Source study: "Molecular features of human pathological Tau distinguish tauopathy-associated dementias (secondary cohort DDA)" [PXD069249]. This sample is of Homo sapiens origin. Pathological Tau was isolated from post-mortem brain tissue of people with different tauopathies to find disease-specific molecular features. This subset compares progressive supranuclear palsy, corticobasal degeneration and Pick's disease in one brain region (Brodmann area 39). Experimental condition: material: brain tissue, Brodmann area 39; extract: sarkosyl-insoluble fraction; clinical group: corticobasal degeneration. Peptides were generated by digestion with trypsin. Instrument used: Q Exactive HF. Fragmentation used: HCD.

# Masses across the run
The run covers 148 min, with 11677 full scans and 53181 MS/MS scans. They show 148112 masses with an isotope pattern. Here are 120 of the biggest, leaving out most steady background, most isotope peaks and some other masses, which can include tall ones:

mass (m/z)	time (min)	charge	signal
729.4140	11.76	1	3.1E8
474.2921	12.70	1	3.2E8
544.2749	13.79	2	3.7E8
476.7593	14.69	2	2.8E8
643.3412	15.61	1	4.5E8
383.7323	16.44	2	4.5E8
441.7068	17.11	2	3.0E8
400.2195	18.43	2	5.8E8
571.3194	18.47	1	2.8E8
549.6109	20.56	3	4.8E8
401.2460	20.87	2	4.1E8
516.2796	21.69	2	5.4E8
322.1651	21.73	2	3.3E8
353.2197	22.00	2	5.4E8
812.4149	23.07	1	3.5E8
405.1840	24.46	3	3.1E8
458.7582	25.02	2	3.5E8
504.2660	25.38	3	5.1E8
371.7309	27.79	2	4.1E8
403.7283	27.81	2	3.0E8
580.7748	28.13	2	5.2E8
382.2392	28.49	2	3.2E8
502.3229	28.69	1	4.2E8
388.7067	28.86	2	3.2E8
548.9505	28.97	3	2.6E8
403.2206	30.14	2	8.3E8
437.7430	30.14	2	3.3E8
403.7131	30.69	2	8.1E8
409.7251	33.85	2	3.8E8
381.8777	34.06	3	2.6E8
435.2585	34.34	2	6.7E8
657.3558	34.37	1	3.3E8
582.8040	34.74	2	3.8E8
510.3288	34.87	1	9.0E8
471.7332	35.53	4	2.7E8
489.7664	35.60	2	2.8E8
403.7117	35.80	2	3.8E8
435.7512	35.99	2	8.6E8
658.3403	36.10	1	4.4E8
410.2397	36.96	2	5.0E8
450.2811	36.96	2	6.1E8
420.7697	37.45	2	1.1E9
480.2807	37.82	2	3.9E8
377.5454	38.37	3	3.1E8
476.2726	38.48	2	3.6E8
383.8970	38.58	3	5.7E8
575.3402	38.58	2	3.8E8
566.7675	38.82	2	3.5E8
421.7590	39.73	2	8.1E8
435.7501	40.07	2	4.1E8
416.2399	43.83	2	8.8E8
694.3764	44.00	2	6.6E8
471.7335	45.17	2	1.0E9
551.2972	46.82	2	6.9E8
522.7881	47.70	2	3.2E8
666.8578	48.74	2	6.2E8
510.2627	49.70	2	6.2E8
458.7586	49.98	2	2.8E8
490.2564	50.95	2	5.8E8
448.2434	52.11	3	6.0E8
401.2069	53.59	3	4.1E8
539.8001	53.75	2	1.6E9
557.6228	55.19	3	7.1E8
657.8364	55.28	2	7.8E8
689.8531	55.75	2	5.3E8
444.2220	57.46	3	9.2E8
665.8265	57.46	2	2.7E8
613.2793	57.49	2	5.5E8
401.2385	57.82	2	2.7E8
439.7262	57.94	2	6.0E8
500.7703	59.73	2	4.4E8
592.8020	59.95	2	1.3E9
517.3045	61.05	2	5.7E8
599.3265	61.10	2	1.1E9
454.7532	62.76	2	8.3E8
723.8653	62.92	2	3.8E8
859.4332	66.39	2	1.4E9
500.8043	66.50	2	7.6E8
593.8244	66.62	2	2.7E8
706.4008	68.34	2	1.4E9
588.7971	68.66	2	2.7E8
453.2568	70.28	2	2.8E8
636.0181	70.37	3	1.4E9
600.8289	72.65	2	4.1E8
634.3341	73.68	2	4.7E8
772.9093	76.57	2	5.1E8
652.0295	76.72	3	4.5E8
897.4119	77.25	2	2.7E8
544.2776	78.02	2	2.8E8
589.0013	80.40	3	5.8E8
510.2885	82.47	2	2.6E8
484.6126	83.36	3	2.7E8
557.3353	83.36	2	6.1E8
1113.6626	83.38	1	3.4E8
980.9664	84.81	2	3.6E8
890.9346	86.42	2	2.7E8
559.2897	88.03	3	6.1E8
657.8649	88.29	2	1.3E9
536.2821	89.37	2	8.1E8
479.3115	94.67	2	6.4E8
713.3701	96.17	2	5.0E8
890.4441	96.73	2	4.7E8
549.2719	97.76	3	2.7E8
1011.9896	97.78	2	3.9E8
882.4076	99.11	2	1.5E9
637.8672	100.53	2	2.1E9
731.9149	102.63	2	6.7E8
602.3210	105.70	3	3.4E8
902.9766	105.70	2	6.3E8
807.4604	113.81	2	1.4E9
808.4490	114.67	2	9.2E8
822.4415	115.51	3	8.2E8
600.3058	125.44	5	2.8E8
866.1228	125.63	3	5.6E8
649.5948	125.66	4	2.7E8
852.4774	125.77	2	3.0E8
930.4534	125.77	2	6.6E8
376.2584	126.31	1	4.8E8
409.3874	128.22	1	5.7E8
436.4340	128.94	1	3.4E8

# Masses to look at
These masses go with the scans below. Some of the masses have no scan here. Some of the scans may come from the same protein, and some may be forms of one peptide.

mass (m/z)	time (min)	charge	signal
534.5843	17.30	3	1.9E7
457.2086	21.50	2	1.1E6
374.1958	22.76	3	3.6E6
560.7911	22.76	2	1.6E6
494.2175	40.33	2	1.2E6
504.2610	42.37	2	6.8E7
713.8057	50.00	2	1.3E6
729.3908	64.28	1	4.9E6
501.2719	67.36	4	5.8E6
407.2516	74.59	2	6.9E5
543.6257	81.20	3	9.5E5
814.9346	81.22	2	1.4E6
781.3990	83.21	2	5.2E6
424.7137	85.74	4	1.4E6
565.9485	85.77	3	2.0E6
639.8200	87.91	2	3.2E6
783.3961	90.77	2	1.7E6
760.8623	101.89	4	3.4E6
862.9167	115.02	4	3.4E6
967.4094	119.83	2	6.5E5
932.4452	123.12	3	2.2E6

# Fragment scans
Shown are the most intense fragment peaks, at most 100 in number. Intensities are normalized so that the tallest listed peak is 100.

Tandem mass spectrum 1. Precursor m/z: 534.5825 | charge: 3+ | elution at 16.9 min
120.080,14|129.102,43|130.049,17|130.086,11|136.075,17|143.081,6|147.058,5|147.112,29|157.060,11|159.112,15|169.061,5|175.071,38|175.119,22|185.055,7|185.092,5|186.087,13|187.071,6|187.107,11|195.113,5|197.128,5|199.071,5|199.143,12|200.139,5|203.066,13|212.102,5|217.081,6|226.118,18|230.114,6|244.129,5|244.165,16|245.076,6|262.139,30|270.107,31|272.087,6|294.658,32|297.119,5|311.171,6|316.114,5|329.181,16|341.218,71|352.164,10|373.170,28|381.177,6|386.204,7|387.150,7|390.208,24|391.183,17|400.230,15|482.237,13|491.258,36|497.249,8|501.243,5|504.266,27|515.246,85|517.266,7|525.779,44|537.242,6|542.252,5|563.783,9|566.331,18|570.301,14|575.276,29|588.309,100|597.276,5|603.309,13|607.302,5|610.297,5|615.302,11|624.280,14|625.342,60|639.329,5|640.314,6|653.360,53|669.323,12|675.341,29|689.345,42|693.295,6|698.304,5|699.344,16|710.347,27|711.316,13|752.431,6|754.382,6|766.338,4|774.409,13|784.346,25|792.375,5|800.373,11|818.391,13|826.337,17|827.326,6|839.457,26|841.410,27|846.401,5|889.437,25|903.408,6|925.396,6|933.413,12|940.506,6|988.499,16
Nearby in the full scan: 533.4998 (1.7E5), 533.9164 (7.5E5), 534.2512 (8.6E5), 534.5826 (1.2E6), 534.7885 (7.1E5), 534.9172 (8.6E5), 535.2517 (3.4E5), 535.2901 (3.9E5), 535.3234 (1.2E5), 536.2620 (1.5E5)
Fragment assignments: y1 +K at 147.11 | y2 +D at 262.14 | y3 +E at 391.18 | y4 +L at 504.27 | y6 +GQ at 689.35 | y7 +E at 818.39 | y8 +D at 933.41 | b2 +KA at 200.14 | b3 +E at 329.18 | b4 +G at 386.20 | b5 +E at 515.25 | b7 +PG at 669.32 | b8 +D at 784.35 | y1-H2O at 129.10 | y1-NH3 at 130.09 | y2-H2O at 244.13 | y3-H2O at 373.17 | y5-NH3 at 615.30 | y7-H2O at 800.37 | y13-NH3(2+) at 693.30 | b3-H2O at 311.17 | b4-NH3(2+) at 185.09 | b8-H2O at 766.34 | b12-H2O(2+) at 597.28 | internal PGD at 270.11 | internal EGE at 316.11 | internal AEGE at 387.15
Assignment: KAEGEPGDEGQLEDK, 0.99
Further peaks fit a co-eluting peptide: DSSGQHVDVSPTSQR (3+), giving y1 at 175.12 | b2 at 203.07 | y3 at 390.21 | y4 at 491.26 | y5 at 588.31 | y6 at 675.34 | y7 at 774.41 | b8 at 826.34 | y8 at 889.44 | b9 at 925.40 | y9 at 988.50

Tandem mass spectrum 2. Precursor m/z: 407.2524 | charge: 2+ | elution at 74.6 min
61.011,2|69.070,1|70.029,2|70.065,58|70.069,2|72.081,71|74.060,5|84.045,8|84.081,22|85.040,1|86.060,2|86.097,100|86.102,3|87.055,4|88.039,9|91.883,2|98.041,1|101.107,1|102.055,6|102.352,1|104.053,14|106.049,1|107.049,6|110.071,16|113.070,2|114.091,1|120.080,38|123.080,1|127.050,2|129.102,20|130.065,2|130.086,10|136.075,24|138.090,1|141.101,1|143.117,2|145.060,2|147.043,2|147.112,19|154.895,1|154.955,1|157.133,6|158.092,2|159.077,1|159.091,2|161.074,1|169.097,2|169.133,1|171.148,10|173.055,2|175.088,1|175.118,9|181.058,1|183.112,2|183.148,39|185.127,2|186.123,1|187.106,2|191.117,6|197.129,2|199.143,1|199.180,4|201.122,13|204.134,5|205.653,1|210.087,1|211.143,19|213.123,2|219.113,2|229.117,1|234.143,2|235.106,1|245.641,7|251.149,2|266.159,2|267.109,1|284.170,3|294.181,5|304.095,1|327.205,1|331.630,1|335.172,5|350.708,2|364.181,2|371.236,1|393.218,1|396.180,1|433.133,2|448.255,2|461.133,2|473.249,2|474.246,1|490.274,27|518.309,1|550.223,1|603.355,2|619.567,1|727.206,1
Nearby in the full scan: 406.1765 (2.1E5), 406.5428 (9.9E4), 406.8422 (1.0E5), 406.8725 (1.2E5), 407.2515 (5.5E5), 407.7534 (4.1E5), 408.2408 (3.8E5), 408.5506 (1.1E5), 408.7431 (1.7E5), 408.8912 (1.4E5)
Fragment assignments: y1 +R at 175.12 | y3 +AF at 393.22 | y4 +P at 490.27 | y4(2+) at 245.64 | y5 +L at 603.36 | y6(2+) +P at 350.71 | b2 +LP at 211.14 | y1-NH3 at 158.09 | y4-NH3 at 473.25 | a2 at 183.15 | internal PA-CO at 141.10 | internal PA at 169.10 | internal AF-CO at 191.12 | internal AF at 219.11 | imm P at 70.07 | imm L/I at 86.10 | imm F at 120.08
Assignment: LPLPAFR, 0.90

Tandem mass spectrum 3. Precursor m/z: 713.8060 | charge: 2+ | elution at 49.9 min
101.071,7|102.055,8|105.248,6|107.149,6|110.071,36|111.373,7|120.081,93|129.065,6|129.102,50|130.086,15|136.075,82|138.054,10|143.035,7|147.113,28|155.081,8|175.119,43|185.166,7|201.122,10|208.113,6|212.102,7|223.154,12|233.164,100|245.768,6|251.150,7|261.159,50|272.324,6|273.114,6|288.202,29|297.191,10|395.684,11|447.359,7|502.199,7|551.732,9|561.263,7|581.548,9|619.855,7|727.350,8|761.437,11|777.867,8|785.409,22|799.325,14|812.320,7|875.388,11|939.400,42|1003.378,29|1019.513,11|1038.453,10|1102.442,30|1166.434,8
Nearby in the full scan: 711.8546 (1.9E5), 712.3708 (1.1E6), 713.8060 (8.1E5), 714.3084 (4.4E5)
Fragment assignments: y1 +K at 147.11 | y7 at 799.33 | y9 +GM[Oxidation] at 1003.38 | y9(2+) at 502.20 | y10 +Y at 1166.43 | b2 +LF at 261.16 | y1-H2O at 129.10 | y1-NH3 at 130.09 | y5-CH4SO at 561.26 | y10-CH4SO at 1102.44 | a2 at 233.16 | imm E at 102.06 | imm F at 120.08 | imm Y at 136.08
Assignment: LFYGM[Oxidation]SSEM[Oxidation]AMK, 0.55 / LFYGM[Oxidation]SSEMAM[Oxidation]K, 0.30

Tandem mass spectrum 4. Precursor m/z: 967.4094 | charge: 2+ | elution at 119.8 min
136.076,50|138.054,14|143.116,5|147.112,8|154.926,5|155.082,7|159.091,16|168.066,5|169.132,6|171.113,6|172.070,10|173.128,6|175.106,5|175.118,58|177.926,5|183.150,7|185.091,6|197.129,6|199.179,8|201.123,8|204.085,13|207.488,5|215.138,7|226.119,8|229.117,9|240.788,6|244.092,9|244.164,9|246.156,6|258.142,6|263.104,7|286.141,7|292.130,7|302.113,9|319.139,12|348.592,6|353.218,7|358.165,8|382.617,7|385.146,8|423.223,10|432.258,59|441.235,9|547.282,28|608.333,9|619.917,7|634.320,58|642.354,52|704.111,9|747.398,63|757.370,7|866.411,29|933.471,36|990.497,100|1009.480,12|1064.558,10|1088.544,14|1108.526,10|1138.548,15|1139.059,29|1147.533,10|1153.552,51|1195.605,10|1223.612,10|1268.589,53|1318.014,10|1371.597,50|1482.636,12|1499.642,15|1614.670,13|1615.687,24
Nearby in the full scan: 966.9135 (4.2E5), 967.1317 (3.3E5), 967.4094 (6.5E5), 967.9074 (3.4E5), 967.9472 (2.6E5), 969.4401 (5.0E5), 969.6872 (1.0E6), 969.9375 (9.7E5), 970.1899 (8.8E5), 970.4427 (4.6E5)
Fragment assignments: no assignments
Assignment: unknown

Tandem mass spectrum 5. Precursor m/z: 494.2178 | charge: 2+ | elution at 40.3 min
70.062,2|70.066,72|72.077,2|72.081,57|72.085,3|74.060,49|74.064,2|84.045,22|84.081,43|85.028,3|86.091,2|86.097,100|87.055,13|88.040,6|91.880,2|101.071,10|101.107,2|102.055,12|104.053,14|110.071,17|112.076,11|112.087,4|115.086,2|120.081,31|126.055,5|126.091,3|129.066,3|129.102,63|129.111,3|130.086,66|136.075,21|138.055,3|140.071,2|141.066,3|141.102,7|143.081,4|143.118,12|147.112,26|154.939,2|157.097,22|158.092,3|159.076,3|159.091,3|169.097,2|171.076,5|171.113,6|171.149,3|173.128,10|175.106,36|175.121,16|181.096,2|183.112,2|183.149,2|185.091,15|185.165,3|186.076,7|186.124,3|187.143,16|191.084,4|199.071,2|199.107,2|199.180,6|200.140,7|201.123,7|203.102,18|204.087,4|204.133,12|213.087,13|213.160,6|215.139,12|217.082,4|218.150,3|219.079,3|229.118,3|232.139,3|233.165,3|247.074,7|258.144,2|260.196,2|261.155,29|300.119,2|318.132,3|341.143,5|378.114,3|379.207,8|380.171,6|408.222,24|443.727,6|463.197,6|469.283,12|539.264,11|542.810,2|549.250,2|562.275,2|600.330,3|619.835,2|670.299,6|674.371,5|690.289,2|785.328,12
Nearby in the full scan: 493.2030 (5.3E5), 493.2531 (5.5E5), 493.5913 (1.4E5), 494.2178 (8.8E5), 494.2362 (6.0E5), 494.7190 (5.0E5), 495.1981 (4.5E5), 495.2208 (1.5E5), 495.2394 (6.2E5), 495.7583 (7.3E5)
Fragment assignments: y1 +K at 147.11 | y2 +G at 204.13 | y3 +G at 261.16 | y4 +F at 408.22 | y5 +M at 539.26 | y6 +M at 670.30 | y7 +D at 785.33 | b2 +TT at 203.10 | b3 +D at 318.13 | y1-H2O at 129.10 | y1-NH3 at 130.09 | y2-H2O at 186.12 | b2-H2O at 185.09 | b3-H2O at 300.12 | a1 at 74.06 | a2 at 175.11 | internal DMM at 378.11 | imm K-NH3 at 84.08 | imm D at 88.04 | imm K at 101.11 | imm M at 104.05 | imm F at 120.08
Assignment: TTDMMFGGK, 0.99

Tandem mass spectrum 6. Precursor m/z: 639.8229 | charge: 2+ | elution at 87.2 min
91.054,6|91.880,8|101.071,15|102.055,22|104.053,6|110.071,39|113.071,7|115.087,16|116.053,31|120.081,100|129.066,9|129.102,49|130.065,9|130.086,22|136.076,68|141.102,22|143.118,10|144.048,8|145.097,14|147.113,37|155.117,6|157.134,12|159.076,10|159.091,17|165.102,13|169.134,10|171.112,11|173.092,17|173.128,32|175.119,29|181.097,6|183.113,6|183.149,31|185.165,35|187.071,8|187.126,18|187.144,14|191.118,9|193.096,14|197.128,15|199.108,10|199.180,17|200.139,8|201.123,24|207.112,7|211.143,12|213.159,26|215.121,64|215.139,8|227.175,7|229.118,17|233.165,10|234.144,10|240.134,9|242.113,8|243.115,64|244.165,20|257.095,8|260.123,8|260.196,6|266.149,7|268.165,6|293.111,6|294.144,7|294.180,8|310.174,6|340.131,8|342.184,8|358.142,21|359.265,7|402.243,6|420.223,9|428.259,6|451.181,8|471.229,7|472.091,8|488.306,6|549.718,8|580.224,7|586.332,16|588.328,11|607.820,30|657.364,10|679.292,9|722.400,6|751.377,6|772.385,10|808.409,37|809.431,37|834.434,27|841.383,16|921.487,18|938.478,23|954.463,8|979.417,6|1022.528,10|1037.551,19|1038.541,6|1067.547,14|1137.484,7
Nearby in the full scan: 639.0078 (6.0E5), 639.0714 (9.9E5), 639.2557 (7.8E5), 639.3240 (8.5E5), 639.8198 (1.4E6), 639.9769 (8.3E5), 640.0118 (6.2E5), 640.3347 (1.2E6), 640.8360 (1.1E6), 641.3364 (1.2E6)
Fragment assignments: y1 +R at 175.12 | y3 +NI at 402.24 | y4 +W at 588.33 | y5 +Y at 751.38 | y6 +G at 808.41 | y7 +L at 921.49 | y8 +T at 1022.53 | b2 +[Formyl]-PM at 257.10 | b3 +T at 358.14 | b4 +L at 471.23 | b3-H2O at 340.13 | imm M at 104.05 | imm Y at 136.08 | imm W at 159.09
Assignment: [Formyl]-PMTLGYWNIR, 0.75

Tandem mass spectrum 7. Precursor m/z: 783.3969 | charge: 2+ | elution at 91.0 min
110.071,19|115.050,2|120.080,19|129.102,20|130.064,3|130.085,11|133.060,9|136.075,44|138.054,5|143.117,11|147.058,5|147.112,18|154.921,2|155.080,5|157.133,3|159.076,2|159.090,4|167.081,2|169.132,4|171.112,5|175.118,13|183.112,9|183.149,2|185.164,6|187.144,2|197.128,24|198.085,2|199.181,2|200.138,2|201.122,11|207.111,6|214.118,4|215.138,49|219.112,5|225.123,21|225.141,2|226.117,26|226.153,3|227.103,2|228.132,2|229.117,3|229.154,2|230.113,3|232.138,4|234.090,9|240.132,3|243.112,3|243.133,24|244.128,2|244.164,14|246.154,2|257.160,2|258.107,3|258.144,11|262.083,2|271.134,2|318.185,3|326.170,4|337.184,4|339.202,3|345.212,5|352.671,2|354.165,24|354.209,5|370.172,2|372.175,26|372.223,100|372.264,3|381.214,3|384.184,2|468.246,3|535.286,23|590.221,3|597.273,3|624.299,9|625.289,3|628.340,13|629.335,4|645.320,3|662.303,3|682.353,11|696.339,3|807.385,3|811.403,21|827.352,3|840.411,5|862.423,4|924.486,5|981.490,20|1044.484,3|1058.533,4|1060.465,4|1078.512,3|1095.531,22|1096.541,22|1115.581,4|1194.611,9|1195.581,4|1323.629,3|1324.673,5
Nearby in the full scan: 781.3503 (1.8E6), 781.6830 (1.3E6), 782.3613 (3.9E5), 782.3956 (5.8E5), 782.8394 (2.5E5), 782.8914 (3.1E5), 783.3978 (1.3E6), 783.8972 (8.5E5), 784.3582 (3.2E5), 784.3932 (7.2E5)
Fragment assignments: y1 +K at 147.11 | y3 +PQ at 372.22 | y4 +Y at 535.29 | y5 +F at 682.35 | y6 +E at 811.40 | y7 +I at 924.49 | y10 +VNG at 1194.61 | b2 +EL at 243.13 | b3 +E at 372.18 | y1-H2O at 129.10 | y1-NH3 at 130.09 | y2-H2O at 257.16 | y2-NH3 at 258.14 | y3-H2O at 354.21 | y9-NH3 at 1078.51 | b2-H2O at 225.12 | b3-H2O at 354.17 | b6-H2O at 624.30 | a2 at 215.14 | internal GI-CO at 143.12 | internal GI at 171.11 | internal EV-CO at 201.12 | internal VN at 214.12 | internal PQ at 226.12 | internal EV at 229.12 | imm F at 120.08 | imm Y at 136.08
Assignment: ELEVNGIEFYPQK, 0.99

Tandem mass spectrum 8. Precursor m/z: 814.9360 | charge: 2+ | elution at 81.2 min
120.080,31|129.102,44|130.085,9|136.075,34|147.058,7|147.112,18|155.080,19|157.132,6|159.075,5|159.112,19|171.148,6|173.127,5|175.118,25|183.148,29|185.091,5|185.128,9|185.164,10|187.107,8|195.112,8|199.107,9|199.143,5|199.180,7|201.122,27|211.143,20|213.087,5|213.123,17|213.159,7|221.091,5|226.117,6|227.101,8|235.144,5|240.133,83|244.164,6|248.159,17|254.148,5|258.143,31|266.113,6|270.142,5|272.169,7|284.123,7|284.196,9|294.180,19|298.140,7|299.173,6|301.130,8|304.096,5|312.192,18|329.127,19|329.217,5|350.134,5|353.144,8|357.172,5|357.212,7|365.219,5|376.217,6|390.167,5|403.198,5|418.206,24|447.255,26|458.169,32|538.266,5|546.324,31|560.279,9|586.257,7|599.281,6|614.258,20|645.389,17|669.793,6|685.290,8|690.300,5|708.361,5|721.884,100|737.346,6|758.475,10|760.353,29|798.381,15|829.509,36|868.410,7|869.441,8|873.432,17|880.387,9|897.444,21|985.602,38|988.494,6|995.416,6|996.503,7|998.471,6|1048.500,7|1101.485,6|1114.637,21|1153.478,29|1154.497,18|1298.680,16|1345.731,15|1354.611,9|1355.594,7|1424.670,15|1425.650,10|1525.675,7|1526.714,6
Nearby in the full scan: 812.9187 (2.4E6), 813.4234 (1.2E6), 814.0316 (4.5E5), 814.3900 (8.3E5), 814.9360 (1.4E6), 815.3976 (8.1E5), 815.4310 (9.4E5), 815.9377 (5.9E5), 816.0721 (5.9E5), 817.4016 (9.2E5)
Fragment assignments: y1 +K at 147.11 | y2 +T at 248.16 | y3 +Q at 376.22 | y4 +A at 447.26 | y5 +V at 546.32 | y6 +V at 645.39 | y7 +L at 758.48 | y8 +A at 829.51 | y10 +GV at 985.60 | y11 +E at 1114.64 | y14(2+) +PGC[Propionamide] at 721.88 | b2 +SV at 187.11 | y1-H2O at 129.10 | y1-NH3 at 130.09 | a2 at 159.11 | internal VPG at 254.15 | internal VAL at 284.20 | internal PGC[Propionamide] at 329.13 | internal EGVA at 357.17 | internal PGC[Propionamide]E at 458.17 | internal PGC[Propionamide]EGV at 614.26
Assignment: SVPGC[Propionamide]EGVALVVAQTK, 0.99

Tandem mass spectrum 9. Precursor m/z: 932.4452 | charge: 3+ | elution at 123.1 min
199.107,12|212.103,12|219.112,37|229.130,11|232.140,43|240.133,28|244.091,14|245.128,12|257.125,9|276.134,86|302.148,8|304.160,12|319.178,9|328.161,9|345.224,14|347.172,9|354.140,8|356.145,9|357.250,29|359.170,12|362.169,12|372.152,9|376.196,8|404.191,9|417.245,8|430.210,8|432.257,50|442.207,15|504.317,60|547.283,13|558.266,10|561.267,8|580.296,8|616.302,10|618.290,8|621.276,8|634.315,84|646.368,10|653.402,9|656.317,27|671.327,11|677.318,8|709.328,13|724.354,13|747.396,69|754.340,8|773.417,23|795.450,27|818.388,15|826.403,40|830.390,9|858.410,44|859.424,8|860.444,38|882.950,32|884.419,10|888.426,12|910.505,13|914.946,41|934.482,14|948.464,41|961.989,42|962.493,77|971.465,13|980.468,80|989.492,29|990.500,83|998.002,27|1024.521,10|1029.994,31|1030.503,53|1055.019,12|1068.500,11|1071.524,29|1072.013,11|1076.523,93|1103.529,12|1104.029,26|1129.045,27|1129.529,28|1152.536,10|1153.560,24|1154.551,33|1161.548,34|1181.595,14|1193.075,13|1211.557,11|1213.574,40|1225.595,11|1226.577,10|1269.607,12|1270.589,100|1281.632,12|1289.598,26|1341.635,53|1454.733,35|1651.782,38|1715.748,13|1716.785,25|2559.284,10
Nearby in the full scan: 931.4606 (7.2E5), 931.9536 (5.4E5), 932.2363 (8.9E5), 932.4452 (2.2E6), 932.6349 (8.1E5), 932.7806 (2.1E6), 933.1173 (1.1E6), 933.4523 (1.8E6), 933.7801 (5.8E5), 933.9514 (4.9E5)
Fragment assignments: y2 +ER at 304.16 | y3 +I at 417.25 | y7 at 773.42 | y8 +S at 860.44 | y9 +E at 989.49 | y10 +S at 1076.52 | y11 +H at 1213.57 | y12 +G at 1270.59 | y13 +A at 1341.64 | y13(2+) at 671.33 | y14 +L at 1454.73 | y17(2+) +GGM[Oxidation] at 858.41 | y18(2+) +L at 914.95 | y19(2+) +M at 980.47 | y20(2+) +V at 1029.99 | y21(2+) +F at 1103.53 | b2 +AF at 219.11 | b3 +G at 276.13 | b4 +A at 347.17 | b5 +G at 404.19 | y9-H2O at 971.47 | y17-CH4SO(2+) at 826.40 | y18-CH4SO(2+) at 882.95 | y19-CH4SO(2+) at 948.46 | y20-CH4SO(2+) at 998.00 | y22-NH3(2+) at 1152.54 | b9-H2O at 818.39 | a4 at 319.18 | a5 at 376.20 | internal GAD at 244.09 | internal GAGA at 257.13 | internal HSE at 354.14 | internal DFV at 362.17 | y20(2+) 13C at 1030.50 | y21(2+) 13C at 1104.03
Assignment: AFGAGADFVMLGGM[Oxidation]LAGHSESGGELIER, 0.99

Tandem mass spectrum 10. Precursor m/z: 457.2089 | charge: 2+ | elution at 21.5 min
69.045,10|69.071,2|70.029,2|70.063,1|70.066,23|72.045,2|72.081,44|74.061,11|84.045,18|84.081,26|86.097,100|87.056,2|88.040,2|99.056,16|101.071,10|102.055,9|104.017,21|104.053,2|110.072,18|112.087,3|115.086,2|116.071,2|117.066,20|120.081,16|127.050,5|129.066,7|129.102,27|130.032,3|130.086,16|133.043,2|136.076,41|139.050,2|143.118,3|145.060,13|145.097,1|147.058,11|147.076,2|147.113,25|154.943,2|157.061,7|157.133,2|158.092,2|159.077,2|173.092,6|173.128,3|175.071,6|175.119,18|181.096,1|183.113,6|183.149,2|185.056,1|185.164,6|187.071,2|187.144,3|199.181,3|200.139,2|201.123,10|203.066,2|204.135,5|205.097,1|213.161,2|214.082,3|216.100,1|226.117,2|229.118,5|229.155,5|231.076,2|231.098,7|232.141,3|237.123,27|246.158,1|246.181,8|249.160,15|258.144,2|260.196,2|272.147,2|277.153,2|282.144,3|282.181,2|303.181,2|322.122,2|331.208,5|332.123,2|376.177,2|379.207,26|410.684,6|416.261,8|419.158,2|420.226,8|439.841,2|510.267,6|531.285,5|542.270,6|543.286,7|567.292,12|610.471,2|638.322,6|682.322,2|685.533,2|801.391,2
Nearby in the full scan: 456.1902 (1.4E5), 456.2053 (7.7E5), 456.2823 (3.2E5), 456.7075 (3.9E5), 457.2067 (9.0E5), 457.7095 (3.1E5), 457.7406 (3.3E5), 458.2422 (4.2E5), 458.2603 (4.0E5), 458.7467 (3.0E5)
Fragment assignments: y1 +K at 147.11 | y2 +V at 246.18 | y3 +C[Propionamide] at 420.23 | y4 +F at 567.29 | y5 +D at 682.32 | b2 +GS at 145.06 | y1-H2O at 129.10 | y1-NH3 at 130.09 | y2-NH3 at 229.16 | y6-H2O(2+) at 376.18 | b2-H2O at 127.05 | b3-H2O at 214.08 | a2 at 117.07 | imm V at 72.08 | imm K-NH3 at 84.08 | imm D at 88.04 | imm F at 120.08
Assignment: GSSDFC[Propionamide]VK, 0.99

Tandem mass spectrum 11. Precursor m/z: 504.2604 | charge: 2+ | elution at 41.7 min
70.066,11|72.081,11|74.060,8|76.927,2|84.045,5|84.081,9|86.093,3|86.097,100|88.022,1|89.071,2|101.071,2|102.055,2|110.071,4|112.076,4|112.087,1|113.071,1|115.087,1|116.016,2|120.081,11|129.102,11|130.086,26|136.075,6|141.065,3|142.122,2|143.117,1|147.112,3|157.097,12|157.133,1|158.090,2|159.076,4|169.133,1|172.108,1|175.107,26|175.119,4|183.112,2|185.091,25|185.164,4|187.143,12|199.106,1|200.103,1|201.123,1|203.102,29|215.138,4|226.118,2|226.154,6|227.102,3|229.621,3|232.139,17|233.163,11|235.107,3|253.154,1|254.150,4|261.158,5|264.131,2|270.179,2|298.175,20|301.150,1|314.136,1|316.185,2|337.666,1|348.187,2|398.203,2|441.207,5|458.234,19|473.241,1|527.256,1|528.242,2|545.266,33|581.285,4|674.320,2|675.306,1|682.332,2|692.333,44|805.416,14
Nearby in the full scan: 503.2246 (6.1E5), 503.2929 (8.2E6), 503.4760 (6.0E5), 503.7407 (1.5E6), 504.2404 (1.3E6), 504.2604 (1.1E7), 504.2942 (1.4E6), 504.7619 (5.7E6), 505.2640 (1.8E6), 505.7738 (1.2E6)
Fragment assignments: y1 +R at 175.12 | y2 +G at 232.14 | y4 +PE at 458.23 | y4(2+) at 229.62 | y5 +S at 545.27 | y6 +F at 692.33 | y7 +I at 805.42 | b2 +TT at 203.10 | b3 +I at 316.19 | y1-NH3 at 158.09 | y4-NH3 at 441.21 | y5-H2O at 527.26 | y5-NH3 at 528.24 | y5-H2O(2+) at 264.13 | y6-H2O at 674.32 | y6-NH3 at 675.31 | y6-H2O(2+) at 337.67 | b2-H2O at 185.09 | b3-H2O at 298.18 | a1 at 74.06 | a2 at 175.11 | internal TI-CO at 187.14 | internal PE-CO at 199.11 | internal TI at 215.14 | internal PE at 227.10 | internal IF-CO at 233.16 | internal FS at 235.11 | internal IF at 261.16 | internal SPE at 314.14 | internal IFS at 348.19 | imm P at 70.07 | imm E-H2O at 84.05 | imm L/I at 86.10 | imm E at 102.06 | imm R-NH3 at 112.09 | imm F at 120.08
Assignment: TTIFSPEGR, 0.99

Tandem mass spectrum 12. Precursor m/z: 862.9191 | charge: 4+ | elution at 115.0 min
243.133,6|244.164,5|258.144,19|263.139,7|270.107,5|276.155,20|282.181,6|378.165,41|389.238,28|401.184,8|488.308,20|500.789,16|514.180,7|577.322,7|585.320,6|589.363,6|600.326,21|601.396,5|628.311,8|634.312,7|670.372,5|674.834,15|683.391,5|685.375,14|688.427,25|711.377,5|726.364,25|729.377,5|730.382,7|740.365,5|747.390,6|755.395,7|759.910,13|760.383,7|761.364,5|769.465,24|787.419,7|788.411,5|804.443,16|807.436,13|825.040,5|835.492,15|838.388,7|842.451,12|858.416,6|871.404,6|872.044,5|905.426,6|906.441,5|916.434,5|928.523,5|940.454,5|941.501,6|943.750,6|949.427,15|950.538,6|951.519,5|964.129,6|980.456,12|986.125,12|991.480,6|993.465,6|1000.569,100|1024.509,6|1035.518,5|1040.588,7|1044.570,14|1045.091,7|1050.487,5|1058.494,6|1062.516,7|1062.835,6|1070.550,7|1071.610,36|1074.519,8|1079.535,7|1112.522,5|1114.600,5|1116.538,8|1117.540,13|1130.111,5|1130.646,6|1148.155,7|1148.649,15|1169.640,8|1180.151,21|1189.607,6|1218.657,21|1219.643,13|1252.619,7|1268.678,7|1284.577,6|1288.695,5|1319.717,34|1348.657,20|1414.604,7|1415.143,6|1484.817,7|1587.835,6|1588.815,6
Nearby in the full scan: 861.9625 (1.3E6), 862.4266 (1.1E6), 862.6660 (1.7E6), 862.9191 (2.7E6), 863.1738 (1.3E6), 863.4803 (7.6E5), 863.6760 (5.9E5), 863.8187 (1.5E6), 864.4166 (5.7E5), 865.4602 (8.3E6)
Fragment assignments: y2 +EK at 276.16 | y3 +L at 389.24 | y4 +V at 488.31 | y5 +I at 601.40 | y6 +S at 688.43 | y7 +F at 835.49 | y8 +D at 950.54 | y12 at 1348.66 | y12(2+) at 674.83 | y14(2+) +PK at 787.42 | y28(3+) at 1024.51 | y29(3+) +D at 1062.84 | b2 +VY at 263.14 | b3 +D at 378.17 | b5 +LH at 628.31 | b24(3+) at 872.04 | b29(3+) at 1058.49 | y2-H2O at 258.14 | y9-NH3 at 1062.52 | y13-NH3(2+) at 730.38 | parent-H2O(4+) at 858.42 | internal PGD at 270.11 | internal PGDED at 514.18
Assignment: VYDLHGSCSYVLAQVCHPKPGDEDFSIVLEK, 0.90

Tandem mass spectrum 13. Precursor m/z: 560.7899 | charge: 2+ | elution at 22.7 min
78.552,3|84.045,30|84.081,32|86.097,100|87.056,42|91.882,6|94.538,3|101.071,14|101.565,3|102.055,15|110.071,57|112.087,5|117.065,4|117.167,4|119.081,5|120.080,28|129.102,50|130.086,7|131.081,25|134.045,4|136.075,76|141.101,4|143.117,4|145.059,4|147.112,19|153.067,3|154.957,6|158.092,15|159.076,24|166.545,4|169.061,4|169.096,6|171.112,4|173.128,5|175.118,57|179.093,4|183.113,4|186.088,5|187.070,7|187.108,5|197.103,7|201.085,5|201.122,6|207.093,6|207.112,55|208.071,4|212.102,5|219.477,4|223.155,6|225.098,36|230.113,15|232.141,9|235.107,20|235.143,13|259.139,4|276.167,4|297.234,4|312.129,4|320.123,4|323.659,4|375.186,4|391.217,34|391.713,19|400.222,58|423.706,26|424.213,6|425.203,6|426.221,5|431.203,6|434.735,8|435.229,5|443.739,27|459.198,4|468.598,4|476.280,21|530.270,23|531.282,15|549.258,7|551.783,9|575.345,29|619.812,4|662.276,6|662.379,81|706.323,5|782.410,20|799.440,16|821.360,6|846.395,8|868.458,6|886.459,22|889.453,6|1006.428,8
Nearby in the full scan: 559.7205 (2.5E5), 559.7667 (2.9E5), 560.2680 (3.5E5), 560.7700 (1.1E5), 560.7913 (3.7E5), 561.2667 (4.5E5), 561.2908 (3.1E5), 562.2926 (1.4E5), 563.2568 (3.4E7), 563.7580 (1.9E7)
Fragment assignments: y1 +R at 175.12 | y2 +T at 276.17 | y4 +SL at 476.28 | y5 +V at 575.35 | y6 +S at 662.38 | y7 +H at 799.44 | y7(2+) at 400.22 | y8 +S at 886.46 | y8(2+) at 443.74 | b2 +AY at 235.11 | b4 +SH at 459.20 | y1-NH3 at 158.09 | y2-NH3 at 259.14 | y7-NH3 at 782.41 | y7-H2O(2+) at 391.22 | y7-NH3(2+) at 391.71 | y8-H2O at 868.46 | y8-H2O(2+) at 434.74 | y8-NH3(2+) at 435.23 | a2 at 207.11 | a4 at 431.20 | parent-H2O(2+) at 551.78 | internal SV-H2O at 169.10 | internal SL-CO at 173.13 | internal SL-H2O at 183.11 | internal SV at 187.11 | internal SH-CO at 197.10 | internal SL at 201.12 | internal SH at 225.10 | internal SHS at 312.13 | imm L/I at 86.10 | imm H at 110.07 | imm R-NH3 at 112.09 | imm Y at 136.08
Assignment: AYSHSVSLTR, 0.99

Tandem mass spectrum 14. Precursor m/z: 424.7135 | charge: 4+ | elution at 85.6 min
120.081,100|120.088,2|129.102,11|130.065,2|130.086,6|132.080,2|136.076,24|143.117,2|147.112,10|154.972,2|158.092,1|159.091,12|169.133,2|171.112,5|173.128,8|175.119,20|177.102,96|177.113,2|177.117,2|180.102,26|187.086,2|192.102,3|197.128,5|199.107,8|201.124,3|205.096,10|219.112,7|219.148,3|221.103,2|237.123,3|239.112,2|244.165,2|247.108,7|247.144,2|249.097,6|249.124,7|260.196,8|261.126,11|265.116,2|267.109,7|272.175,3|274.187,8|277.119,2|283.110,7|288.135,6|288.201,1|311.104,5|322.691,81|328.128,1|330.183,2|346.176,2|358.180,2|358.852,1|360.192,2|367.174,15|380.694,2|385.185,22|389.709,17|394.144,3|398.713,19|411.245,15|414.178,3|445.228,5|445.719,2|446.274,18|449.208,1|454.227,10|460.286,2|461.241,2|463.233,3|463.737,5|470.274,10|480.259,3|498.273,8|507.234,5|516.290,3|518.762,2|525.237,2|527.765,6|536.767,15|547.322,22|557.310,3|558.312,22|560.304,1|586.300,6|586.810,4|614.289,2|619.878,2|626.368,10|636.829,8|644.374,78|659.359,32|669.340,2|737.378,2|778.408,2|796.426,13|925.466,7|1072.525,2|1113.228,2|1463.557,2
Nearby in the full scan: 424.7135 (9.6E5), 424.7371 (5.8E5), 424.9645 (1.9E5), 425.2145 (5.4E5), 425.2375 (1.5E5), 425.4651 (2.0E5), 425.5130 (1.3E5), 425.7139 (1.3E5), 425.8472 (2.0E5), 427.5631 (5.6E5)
Fragment assignments: y1 +R at 175.12 | y2 +V at 274.19 | y3 +H at 411.25 | y4 +F at 558.31 | y5 +T at 659.36 | y5(2+) at 330.18 | y6 +H at 796.43 | y6(2+) at 398.71 | y7 +E at 925.47 | y7(2+) at 463.23 | y8 +F at 1072.53 | y8(2+) at 536.77 | y8(3+) at 358.18 | y9(2+) +V at 586.30 | y10(2+) +T at 636.83 | b2 +IM[Oxidation] at 261.13 | b4 +YT at 525.24 | y1-NH3 at 158.09 | y6-H2O at 778.41 | y6-H2O(2+) at 389.71 | y7-H2O(2+) at 454.23 | y8-H2O(2+) at 527.77 | b2-CH4SO at 197.13 | b3-CH4SO at 360.19 | b4-CH4SO at 461.24 | b5-CH4SO at 560.30 | internal FEH at 414.18 | imm F at 120.08 | imm Y at 136.08
Assignment: IM[Oxidation]YTVFEHTFHVR, 0.99

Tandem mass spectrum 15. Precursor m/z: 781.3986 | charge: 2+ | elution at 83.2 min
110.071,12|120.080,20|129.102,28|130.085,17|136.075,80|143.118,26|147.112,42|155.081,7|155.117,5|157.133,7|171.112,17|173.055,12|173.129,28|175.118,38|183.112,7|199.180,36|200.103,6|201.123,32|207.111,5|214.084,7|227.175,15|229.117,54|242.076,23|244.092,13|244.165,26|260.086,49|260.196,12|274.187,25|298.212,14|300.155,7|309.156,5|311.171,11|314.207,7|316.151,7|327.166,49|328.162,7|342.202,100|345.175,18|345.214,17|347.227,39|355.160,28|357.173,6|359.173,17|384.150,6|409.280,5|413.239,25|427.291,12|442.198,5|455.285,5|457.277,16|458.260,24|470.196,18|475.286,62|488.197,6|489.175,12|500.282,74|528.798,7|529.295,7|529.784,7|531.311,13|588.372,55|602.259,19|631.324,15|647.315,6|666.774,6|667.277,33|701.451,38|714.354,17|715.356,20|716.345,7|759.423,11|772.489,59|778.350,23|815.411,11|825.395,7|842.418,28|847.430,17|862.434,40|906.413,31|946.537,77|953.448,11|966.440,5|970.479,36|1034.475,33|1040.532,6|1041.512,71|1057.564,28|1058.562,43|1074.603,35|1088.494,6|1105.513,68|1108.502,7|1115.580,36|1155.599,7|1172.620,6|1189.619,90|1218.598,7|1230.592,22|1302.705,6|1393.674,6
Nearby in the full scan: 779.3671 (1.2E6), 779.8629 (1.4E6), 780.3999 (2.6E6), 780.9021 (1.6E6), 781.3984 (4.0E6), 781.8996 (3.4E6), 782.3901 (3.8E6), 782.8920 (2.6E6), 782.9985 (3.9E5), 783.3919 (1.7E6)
Fragment assignments: y1 +K at 147.11 | y2 +I at 260.20 | y3 +S at 347.23 | y4 +Q at 475.29 | y5 +I at 588.37 | y6 +L at 701.45 | y7 +A at 772.49 | y8 +C[Propionamide] at 946.54 | y9 +Q at 1074.60 | y10 +D at 1189.62 | y11 +I at 1302.71 | b2 +GD at 173.06 | b3 +S at 260.09 | b5 +ID at 488.20 | y1-H2O at 129.10 | y1-NH3 at 130.09 | y4-H2O at 457.28 | y4-NH3 at 458.26 | y9-NH3 at 1057.56 | y9-H2O(2+) at 528.80 | y9-NH3(2+) at 529.30 | b3-H2O at 242.08 | b4-H2O at 355.16 | internal ALI at 298.21 | internal DSI at 316.15 | internal IDQ at 357.17 | internal C[Propionamide]AL at 359.17 | internal DQC[Propionamide]A at 489.18
Assignment: GDSIDQC[Propionamide]ALIQSIK, 0.99

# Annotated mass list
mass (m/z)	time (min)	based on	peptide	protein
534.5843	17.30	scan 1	KAEGEPGDEGQLEDK	TCEAL6
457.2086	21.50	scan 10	GSSDFC[Propionamide]VK	AHCYL2
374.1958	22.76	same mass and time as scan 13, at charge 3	AYSHSVSLTR	FCGBP
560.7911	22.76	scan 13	AYSHSVSLTR	FCGBP
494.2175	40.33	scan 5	TTDMMFGGK	AHCYL2
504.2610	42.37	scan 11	TTIFSPEGR	PSMA4
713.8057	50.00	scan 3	LFYGM[Oxidation]SSEM[Oxidation]AMK (site uncertain)	GMPR2
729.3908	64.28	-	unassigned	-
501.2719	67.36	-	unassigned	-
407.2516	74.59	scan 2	LPLPAFR	RABL6
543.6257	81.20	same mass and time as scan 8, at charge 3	SVPGC[Propionamide]EGVALVVAQTK	FCGBP
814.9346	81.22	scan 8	SVPGC[Propionamide]EGVALVVAQTK	FCGBP
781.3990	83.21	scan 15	GDSIDQC[Propionamide]ALIQSIK	COL6A3
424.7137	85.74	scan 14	IM[Oxidation]YTVFEHTFHVR	GARS1
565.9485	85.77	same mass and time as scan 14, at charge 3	IM[Oxidation]YTVFEHTFHVR	GARS1
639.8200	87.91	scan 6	[Formyl]-PMTLGYWNIR (uncertain)	GSTM2, if the peptide is right
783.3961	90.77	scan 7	ELEVNGIEFYPQK	SEPTIN3
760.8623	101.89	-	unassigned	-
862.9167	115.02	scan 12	VYDLHGSCSYVLAQVCHPKPGDEDFSIVLEK	FCGBP
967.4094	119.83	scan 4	unassigned	-
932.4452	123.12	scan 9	AFGAGADFVMLGGM[Oxidation]LAGHSESGGELIER	GMPR2

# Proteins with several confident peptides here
- Scans 3 and 9: 2 peptides of GMP reductase 2 (GMPR2, Q9P2T1). These scans cover residues 231-258 and 265-276 of its 348 residues.
- Scans 5 and 10: 2 peptides of Adenosylhomocysteinase 3 (AHCYL2, Q96HN2). These scans cover residues 182-189 and 385-393 of its 611 residues.
- Scans 8, 12 and 13: 3 peptides of IgGFc-binding protein (FCGBP, Q9Y6R7). These scans cover residues 350-365, 535-544 and 4871-4901 of its 5405 residues.